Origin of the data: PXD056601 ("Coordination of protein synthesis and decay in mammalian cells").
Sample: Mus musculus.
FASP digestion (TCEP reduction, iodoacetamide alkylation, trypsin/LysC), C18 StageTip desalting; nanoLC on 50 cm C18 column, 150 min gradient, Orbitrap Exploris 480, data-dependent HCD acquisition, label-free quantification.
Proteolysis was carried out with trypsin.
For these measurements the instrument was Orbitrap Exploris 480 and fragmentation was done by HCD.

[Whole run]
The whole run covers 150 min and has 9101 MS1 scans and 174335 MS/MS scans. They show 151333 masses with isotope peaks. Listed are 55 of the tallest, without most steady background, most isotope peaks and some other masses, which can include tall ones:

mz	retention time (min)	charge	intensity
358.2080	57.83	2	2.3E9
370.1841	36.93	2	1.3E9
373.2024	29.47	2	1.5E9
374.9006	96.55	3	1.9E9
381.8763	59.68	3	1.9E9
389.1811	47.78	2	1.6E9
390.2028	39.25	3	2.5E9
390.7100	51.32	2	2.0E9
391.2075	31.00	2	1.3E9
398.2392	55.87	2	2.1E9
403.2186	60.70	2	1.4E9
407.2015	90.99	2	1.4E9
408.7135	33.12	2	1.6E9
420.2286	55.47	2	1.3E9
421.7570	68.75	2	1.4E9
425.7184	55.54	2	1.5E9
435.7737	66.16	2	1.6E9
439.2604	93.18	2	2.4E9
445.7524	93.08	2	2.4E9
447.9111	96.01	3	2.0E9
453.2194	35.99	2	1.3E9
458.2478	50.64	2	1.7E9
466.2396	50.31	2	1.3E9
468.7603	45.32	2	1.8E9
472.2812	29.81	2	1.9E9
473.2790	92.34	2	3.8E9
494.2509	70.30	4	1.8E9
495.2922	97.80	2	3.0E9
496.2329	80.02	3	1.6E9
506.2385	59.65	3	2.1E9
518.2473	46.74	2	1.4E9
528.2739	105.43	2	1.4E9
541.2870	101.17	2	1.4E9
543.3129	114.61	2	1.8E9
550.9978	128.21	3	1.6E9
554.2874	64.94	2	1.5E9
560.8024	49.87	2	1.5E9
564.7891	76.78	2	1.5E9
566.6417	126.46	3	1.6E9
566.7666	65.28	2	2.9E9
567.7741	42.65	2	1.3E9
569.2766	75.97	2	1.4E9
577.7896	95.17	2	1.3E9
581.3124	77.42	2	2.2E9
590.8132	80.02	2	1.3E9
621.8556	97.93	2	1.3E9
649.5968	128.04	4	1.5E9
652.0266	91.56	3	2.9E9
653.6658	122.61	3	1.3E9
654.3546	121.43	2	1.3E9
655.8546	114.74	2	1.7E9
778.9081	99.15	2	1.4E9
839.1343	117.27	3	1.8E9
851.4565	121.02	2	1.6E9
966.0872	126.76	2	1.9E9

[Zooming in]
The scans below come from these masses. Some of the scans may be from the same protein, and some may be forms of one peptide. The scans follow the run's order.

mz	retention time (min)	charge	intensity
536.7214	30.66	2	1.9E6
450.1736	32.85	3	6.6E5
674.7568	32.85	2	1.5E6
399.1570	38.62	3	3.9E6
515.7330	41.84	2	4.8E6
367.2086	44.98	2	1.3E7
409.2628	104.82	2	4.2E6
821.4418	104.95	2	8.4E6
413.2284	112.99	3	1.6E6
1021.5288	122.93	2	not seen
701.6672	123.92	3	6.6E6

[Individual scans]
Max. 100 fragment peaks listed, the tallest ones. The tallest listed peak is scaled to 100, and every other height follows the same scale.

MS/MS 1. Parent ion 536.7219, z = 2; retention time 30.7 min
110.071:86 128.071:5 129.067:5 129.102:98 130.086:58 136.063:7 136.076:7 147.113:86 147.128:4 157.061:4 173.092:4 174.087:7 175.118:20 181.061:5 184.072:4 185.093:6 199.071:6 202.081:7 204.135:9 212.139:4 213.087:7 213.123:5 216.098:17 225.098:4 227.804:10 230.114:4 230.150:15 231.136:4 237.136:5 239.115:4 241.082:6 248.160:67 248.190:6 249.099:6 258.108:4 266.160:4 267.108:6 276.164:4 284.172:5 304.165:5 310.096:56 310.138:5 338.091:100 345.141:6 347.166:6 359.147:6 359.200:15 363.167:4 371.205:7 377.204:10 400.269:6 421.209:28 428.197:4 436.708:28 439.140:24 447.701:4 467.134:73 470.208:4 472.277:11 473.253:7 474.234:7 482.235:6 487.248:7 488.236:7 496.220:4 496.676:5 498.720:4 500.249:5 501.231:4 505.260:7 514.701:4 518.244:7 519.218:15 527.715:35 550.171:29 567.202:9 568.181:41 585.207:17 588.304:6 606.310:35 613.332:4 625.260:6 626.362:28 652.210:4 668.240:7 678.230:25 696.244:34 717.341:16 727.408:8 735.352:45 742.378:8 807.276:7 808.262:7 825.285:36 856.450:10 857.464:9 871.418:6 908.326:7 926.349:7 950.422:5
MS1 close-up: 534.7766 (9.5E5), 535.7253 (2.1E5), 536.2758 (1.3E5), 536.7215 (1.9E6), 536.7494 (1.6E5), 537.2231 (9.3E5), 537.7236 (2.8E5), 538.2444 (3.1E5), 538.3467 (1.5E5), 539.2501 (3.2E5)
Assigned peaks: 147.113: y1 +K, 248.160: y2 +T, 377.204: y3 +E, 505.260: y4 +Q, 606.310: y5 +T, 735.352: y6 +E, 436.708: y7^2+ +H, 338.091: b3 +C[+39.9949]GH, 467.134: b4 +E, 568.181: b5 +T, 696.244: b6 +Q, 825.285: b7 +E, 129.102: y1-H2O, 130.086: y1-NH3, 230.150: y2-H2O, 231.136: y2-NH3, 487.248: y4-H2O, 488.236: y4-NH3, 588.304: y5-H2O, 717.341: y6-H2O, 428.197: y7-NH3^2+, 550.171: b5-H2O, 678.230: b6-H2O, 807.276: b7-H2O, 808.262: b7-NH3, 908.326: b8-H2O, 310.096: a3, 439.140: a4, 527.715: prec-H2O^2+, 230.114: internal-TQ, 239.115: internal-HE-CO, 249.099: internal-HE-H2O, 258.108: internal-QE, 267.108: internal-HE, 110.071: H immonium
ID: C[+39.9949]GHETQETK
Chance of being right: 0.75
Could also be: other (0.25)
Protein: Zinc finger protein 330 (Znf330, Q922H9), if the peptide is right

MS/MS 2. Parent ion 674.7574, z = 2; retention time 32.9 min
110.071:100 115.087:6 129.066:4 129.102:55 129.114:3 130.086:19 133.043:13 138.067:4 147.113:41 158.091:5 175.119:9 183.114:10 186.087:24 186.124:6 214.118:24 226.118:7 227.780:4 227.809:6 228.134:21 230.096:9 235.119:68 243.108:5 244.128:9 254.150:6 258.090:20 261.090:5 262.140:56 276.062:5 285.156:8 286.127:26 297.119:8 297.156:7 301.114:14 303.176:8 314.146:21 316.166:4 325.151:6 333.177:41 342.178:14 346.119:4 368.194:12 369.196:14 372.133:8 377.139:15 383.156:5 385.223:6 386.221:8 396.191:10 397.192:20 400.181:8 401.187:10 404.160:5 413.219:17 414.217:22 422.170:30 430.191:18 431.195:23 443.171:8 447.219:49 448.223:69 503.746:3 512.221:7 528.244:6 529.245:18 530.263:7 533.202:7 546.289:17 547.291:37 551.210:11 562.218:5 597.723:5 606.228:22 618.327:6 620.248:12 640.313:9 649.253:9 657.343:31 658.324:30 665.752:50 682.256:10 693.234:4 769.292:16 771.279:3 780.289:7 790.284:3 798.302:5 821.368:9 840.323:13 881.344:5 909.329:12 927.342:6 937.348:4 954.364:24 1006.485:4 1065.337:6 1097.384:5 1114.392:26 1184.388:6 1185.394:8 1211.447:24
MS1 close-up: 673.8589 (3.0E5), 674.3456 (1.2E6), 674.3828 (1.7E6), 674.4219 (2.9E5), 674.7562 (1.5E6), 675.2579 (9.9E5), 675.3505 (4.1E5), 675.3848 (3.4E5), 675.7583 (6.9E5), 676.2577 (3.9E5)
Assigned peaks: 147.113: y1 +K, 262.140: y2 +D, 422.170: y3 +C[+57.0215], 551.210: y4 +E, 682.256: y5 +M, 769.292: y6 +S, 840.323: y7 +A, 954.364: y8 +N, 1114.392: y9 +C[+57.0215], 1211.447: y10 +P, 606.228: y10^2+, 235.119: b2 +HP, 798.302: b7, 927.342: b8 +E, 129.102: y1-H2O, 130.086: y1-NH3, 244.128: y2-H2O, 404.160: y3-H2O, 533.202: y4-H2O, 377.139: b3-H2O, 562.218: b5-H2O, 649.253: b6-H2O, 780.289: b7-H2O, 909.329: b8-H2O, 1184.388: b10-H2O, 665.752: prec-H2O^2+, 346.119: internal-C[+57.0215]NA, 372.133: internal-PC[+57.0215]N, 443.171: internal-PC[+57.0215]NA, 110.071: H immonium, 133.043: C(cam) immonium, 1185.394: b10-H2O iso1
ID: HPC[+57.0215]NASMEC[+57.0215]DK
Chance of being right: 0.99
Protein: Zinc finger protein 330 (Znf330, Q922H9)

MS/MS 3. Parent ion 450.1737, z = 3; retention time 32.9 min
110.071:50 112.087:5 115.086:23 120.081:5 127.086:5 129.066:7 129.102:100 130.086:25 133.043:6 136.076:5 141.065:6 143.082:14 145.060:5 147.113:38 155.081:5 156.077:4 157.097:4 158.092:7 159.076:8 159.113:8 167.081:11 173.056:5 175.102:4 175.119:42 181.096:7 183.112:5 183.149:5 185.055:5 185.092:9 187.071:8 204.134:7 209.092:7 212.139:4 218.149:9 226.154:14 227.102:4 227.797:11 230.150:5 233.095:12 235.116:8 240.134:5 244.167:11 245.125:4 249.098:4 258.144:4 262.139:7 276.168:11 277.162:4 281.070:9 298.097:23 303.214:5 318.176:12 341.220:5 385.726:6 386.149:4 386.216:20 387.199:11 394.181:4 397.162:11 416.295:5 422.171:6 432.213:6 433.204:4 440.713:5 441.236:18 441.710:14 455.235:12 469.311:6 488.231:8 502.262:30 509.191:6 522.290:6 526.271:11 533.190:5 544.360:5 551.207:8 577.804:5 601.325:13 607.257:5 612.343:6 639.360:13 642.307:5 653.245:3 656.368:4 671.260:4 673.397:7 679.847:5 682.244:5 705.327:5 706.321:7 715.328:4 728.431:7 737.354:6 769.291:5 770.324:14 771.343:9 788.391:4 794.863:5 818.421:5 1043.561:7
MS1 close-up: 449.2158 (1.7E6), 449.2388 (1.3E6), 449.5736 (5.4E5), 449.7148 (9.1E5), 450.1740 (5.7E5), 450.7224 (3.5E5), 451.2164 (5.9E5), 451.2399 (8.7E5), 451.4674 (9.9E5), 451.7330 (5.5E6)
The same neutral mass as scan 2, in a different charge state and at about the same time. The peaks in common include scan 2's b2, y1, y2, y3, y4, y5 and y6.
Assigned peaks: 147.113: y1 +K, 262.139: y2 +D, 422.171: y3 +C[+57.0215], 551.207: y4 +E, 682.244: y5 +M, 769.291: y6 +S, 235.116: b2 +HP, 509.191: b4 +C[+57.0215]N, 129.102: y1-H2O, 130.086: y1-NH3, 110.071: H immonium, 133.043: C(cam) immonium
ID: HPC[+57.0215]NASMEC[+57.0215]DK
Chance of being right: 0.99
Protein: Zinc finger protein 330 (Znf330, Q922H9)

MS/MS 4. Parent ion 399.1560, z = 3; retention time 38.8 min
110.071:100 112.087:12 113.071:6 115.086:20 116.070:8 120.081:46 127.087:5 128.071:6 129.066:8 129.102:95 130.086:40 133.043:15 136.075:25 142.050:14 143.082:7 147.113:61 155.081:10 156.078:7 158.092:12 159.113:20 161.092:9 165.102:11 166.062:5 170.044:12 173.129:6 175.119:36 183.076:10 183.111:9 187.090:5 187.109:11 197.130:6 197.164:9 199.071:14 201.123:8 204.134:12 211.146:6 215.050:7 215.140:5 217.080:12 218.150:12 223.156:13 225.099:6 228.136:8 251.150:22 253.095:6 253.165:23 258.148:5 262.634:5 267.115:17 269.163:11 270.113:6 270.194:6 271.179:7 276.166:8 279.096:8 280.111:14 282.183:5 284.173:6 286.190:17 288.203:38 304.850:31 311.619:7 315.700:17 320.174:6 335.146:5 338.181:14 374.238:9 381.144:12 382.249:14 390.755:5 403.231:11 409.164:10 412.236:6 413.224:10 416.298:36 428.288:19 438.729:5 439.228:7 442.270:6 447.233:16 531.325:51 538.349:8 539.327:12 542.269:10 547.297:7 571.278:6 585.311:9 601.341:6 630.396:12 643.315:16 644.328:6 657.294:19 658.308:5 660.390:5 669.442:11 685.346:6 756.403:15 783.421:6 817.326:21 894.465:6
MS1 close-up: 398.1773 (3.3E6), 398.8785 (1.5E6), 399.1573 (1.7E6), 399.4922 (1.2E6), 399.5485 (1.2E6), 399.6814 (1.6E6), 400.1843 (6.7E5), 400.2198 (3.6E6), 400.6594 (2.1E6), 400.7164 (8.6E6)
Assigned peaks: 175.119: y1 +R, 276.166: y2 +T, 413.224: y3 +H, 542.269: y4 +E, 657.294: y5 +D, 817.326: y6 +C[+57.0215], 409.164: y6^2+, 158.092: y1-NH3, 262.634: y4-H2O^2+, 110.071: H immonium, 112.087: R-NH3 immonium, 120.081: F immonium, 133.043: C(cam) immonium
ID: AC[+57.0215]FC[+57.0215]DEHTR
Chance of being right: 0.90
Protein: Zinc finger protein 330 (Znf330, Q922H9)

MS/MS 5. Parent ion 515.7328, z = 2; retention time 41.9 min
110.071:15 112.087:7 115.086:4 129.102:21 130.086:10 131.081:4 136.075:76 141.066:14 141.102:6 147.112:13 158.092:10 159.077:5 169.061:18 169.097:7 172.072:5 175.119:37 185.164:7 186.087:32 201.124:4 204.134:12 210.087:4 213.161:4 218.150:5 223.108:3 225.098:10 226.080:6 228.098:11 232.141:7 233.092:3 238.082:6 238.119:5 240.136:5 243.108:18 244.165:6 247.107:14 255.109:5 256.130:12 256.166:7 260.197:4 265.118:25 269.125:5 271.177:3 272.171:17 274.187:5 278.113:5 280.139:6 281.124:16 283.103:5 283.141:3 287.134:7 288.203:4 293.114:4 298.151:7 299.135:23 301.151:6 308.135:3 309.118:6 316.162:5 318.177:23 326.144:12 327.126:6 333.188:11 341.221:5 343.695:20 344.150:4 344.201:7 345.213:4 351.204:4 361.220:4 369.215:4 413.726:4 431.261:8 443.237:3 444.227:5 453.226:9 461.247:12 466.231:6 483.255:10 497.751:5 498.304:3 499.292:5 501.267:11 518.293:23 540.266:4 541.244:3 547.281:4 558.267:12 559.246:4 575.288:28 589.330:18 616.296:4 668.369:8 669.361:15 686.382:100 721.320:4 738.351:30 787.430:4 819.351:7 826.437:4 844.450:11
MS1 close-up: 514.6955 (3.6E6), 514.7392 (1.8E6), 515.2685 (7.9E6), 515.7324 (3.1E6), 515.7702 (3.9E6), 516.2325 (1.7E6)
Assigned peaks: 175.119: y1 +R, 232.141: y2 +G, 333.188: y3 +T, 461.247: y4 +Q, 575.288: y5 +N, 738.351: y6 +Y, 293.114: b2 +EY, 158.092: y1-NH3, 316.162: y3-NH3, 443.237: y4-H2O, 558.267: y5-NH3, 721.320: y6-NH3, 265.118: a2, 269.125: internal-QTG-H2O, 287.134: internal-QTG, 112.087: R-NH3 immonium, 136.075: Y immonium
ID: EYYNQTGR
Chance of being right: 0.99
Protein: Actin-related protein 10 (Actr10, Q9QZB7)
Another precursor seems to contribute: ANGTPASLNGK (2+), giving 147.112: y1, 186.087: b2, 204.134: y2, 243.108: b3, 318.177: y3, 431.261: y4, 518.293: y5, 589.330: y6, 686.382: y7, 787.430: y8, 844.450: y9

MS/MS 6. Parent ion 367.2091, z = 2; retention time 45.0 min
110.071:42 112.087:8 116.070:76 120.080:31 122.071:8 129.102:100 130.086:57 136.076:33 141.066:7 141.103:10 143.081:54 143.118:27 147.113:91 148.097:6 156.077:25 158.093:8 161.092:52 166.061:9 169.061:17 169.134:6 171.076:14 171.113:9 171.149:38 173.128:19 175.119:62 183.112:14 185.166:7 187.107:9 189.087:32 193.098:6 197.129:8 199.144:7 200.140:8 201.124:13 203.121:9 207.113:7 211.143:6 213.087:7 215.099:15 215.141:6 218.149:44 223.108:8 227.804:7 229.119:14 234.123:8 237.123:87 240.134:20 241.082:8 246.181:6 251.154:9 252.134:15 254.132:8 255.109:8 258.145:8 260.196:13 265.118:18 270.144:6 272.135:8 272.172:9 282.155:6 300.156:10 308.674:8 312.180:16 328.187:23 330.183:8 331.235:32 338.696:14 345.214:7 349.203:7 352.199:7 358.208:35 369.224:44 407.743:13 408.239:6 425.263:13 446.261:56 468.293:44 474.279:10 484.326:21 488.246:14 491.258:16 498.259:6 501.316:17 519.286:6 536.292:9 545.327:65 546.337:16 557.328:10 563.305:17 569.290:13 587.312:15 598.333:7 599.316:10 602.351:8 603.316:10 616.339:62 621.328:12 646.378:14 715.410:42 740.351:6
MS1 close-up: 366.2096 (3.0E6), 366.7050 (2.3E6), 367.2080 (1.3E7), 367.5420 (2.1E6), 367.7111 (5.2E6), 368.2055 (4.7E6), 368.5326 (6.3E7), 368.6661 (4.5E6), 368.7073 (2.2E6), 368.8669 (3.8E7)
Assigned peaks: 147.113: y1 +K, 218.149: y2 +A, 331.235: y3 +L, 446.261: y4 +D, 545.327: y5 +V, 646.378: y6 +T, 189.087: b2 +ST, 129.102: y1-H2O, 130.086: y1-NH3, 200.140: y2-H2O, 201.124: y2-NH3, 171.076: b2-H2O, 270.144: b3-H2O, 498.259: b5-H2O, 569.290: b6-H2O, 161.092: a2, 358.208: prec-H2O^2+, 300.156: internal-DLA, 328.187: internal-VDL
ID: STVDLAK
Chance of being right: 0.99
Protein: Zinc finger protein 330 (Znf330, Q922H9)

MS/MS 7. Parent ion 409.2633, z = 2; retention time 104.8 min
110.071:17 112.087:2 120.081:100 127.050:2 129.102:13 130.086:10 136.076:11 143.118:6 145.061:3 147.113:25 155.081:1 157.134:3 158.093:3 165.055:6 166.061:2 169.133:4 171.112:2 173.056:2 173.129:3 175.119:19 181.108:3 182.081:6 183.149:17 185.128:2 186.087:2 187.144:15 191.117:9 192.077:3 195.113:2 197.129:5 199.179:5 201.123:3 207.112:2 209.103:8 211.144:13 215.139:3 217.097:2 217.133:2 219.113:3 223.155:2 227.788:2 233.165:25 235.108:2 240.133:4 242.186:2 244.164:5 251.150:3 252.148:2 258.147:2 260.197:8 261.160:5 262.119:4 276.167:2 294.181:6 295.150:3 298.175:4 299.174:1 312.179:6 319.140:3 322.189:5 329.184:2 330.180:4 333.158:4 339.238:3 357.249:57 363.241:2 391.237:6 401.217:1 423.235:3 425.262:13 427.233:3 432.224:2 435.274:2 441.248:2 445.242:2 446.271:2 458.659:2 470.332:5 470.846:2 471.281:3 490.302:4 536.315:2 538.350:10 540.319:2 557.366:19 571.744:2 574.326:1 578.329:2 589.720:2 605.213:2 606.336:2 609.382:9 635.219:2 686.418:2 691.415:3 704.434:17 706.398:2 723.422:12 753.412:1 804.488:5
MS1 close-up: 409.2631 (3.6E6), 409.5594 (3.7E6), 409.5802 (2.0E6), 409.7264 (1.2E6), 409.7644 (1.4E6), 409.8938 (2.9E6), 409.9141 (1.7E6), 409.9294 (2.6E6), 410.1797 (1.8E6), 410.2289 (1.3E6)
Assigned peaks: 147.113: y1 +K, 244.164: y2 +P, 357.249: y3 +I, 470.332: y4 +I, 704.434: y6 +SF, 201.123: b2 +LS, 129.102: y1-H2O, 130.086: y1-NH3, 339.238: y3-H2O, 686.418: y6-H2O, 330.180: b3-H2O, 173.129: a2, 120.081: F immonium
ID: LSFIIPK
Chance of being right: 0.45
Could also be: LSFILPK (0.45)
Protein: ATP-binding cassette transporter sub-family A member 14 (Abca14, Q6XBG3) (or a close relative)
Another precursor seems to contribute: DGLAFNALIHR (3+), giving 173.056: b2, 175.119: y1, 312.179: y2, 425.262: y3, 538.350: y4, 609.382: y5, 723.422: y6

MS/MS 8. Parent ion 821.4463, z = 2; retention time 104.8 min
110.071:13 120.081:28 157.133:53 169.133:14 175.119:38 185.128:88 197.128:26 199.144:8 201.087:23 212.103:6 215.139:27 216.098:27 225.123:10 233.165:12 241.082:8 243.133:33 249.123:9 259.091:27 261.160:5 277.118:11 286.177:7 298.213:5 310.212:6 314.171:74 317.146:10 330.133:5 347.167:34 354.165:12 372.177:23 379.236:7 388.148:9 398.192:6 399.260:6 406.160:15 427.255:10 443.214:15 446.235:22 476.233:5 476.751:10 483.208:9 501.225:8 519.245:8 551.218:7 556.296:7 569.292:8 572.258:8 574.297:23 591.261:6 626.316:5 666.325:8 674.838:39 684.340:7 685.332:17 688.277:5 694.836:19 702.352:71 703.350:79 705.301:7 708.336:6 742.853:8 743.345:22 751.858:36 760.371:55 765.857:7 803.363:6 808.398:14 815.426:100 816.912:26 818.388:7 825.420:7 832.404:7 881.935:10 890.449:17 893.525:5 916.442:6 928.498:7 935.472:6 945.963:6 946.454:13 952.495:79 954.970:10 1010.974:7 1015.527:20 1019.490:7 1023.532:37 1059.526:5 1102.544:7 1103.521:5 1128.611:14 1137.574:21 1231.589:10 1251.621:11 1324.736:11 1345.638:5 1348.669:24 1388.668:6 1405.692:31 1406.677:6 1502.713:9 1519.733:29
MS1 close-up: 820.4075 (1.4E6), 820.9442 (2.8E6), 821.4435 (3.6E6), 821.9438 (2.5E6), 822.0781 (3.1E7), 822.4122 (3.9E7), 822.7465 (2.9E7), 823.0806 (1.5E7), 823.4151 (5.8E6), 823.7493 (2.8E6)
Assigned peaks: 175.119: y1 +R, 803.363: y6, 916.442: y7 +L, 1102.544: y9 +SV, 1231.589: y10 +E, 199.144: b2 +VV, 298.213: b3 +V, 110.071: H immonium, 120.081: F immonium
ID: VVVIESVLC[+57.0215]PSHFR
Chance of being right: 0.90
Protein: Actin-related protein 10 (Actr10, Q9QZB7)

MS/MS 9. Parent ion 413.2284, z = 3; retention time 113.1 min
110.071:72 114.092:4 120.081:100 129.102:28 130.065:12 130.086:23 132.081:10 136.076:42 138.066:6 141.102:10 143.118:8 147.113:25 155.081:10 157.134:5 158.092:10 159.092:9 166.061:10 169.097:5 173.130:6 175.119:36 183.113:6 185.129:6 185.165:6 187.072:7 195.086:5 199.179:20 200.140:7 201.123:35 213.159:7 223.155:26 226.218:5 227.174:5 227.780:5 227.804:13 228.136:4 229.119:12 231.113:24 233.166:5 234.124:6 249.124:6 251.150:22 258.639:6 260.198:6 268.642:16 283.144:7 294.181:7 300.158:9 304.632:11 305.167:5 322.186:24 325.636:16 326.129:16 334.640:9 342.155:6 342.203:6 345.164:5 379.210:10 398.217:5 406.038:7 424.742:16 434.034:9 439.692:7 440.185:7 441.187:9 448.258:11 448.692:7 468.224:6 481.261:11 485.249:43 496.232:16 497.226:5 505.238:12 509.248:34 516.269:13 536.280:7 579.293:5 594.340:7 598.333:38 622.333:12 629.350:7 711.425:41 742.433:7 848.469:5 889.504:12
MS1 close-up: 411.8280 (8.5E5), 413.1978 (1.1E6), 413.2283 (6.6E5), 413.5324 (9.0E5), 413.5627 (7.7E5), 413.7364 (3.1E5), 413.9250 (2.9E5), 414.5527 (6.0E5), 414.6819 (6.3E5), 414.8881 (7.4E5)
Assigned peaks: 175.119: y1 +R, 322.186: y2 +F, 485.249: y3 +Y, 598.333: y4 +L, 711.425: y5 +I, 848.469: y6 +H, 424.742: y6^2+, 158.092: y1-NH3, 468.224: y3-NH3, 509.248: b4-H2O, 622.333: b5-H2O, 249.124: a2, 199.179: internal-IL-CO, 223.155: internal-IH-CO, 227.174: internal-IL, 251.150: internal-IH, 398.217: internal-FIH, 110.071: H immonium, 120.081: F immonium, 136.076: Y immonium
ID: EFIHILYFR
Chance of being right: 0.98
Protein: Actin-related protein 10 (Actr10, Q9QZB7)

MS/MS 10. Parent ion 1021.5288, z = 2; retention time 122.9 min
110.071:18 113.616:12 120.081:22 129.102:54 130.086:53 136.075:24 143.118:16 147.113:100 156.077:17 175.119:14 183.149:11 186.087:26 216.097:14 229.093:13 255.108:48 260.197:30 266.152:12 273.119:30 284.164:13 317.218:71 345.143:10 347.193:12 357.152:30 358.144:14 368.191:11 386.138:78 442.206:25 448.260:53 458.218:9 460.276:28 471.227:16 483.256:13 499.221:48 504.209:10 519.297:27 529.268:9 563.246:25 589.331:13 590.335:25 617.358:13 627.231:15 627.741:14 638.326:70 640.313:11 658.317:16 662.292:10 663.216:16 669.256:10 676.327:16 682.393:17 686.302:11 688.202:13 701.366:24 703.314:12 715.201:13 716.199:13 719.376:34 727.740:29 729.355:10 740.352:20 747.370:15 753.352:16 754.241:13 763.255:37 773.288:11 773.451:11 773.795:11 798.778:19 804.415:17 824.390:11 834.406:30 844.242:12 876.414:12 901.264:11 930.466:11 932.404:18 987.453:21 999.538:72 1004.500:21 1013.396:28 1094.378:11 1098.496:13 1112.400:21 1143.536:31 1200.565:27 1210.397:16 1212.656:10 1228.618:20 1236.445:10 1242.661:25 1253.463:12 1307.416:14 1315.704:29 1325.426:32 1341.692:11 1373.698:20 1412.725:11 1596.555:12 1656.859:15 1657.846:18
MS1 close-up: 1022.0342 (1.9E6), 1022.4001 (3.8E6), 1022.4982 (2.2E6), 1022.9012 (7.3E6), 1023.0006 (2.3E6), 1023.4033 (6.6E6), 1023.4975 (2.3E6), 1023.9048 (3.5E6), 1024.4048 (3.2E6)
Assigned peaks: 147.113: y1 +K, 260.197: y2 +I, 617.358: y5 +LED, 999.538: y9, 1242.661: y12 +GSV, 1373.698: y13 +M, 1656.859: y16 +PSV, 186.087: b2 +GQ, 273.119: b3 +S, 483.256: b5 +LP, 129.102: y1-H2O, 130.086: y1-NH3, 255.108: b3-H2O, 368.191: b4-H2O
ID: GQSLPSVMGSVPEGVLEDIK
Chance of being right: 0.99
Protein: Actin-related protein 10 (Actr10, Q9QZB7)

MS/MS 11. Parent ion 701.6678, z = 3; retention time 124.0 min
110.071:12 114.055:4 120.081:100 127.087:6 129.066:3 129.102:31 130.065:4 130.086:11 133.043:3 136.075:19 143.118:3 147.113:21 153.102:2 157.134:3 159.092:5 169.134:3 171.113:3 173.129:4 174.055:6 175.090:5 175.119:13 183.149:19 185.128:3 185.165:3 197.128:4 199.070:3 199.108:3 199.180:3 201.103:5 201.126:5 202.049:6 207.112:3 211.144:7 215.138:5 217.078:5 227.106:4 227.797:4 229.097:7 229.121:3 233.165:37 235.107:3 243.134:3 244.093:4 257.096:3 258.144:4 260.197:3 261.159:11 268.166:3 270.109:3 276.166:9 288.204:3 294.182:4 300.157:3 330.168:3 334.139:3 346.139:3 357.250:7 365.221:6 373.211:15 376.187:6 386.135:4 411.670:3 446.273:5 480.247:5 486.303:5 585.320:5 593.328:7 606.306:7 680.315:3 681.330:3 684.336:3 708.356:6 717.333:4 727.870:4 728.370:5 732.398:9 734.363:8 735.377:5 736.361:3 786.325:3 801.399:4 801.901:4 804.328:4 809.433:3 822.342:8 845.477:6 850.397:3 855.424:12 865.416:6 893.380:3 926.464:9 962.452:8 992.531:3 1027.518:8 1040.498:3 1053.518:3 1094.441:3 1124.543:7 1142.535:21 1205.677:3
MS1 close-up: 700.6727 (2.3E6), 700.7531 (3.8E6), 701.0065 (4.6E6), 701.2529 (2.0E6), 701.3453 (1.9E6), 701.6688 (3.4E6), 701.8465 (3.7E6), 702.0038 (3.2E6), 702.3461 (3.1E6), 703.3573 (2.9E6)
Assigned peaks: no assignments
ID: no confident match

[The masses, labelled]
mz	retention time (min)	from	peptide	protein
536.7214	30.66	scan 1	C[+39.9949]GHETQETK (uncertain)	Znf330, if the peptide is right
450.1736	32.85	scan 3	HPC[+57.0215]NASMEC[+57.0215]DK	Znf330
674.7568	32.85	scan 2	HPC[+57.0215]NASMEC[+57.0215]DK	Znf330
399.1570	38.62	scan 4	AC[+57.0215]FC[+57.0215]DEHTR	Znf330
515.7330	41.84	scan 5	EYYNQTGR	Actr10
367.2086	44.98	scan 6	STVDLAK	Znf330
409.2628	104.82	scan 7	LSFIIPK (I or L uncertain)	Abca14 (or a close relative)
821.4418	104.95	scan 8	VVVIESVLC[+57.0215]PSHFR	Actr10
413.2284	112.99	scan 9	EFIHILYFR	Actr10
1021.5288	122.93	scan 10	GQSLPSVMGSVPEGVLEDIK	Actr10
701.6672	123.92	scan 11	no label	-

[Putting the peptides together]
- Scans 2, 3, 4 and 6: 3 peptides of Zinc finger protein 330 (Znf330, Q922H9). These scans cover residues 27-44 and 191-199 of its 316 residues. Scan 1 may belong here too.
- Scans 5, 8, 9 and 10: 4 peptides of Actin-related protein 10 (Actr10, Q9QZB7). These scans cover residues 70-78, 89-102, 192-211 and 376-383 of its 417 residues.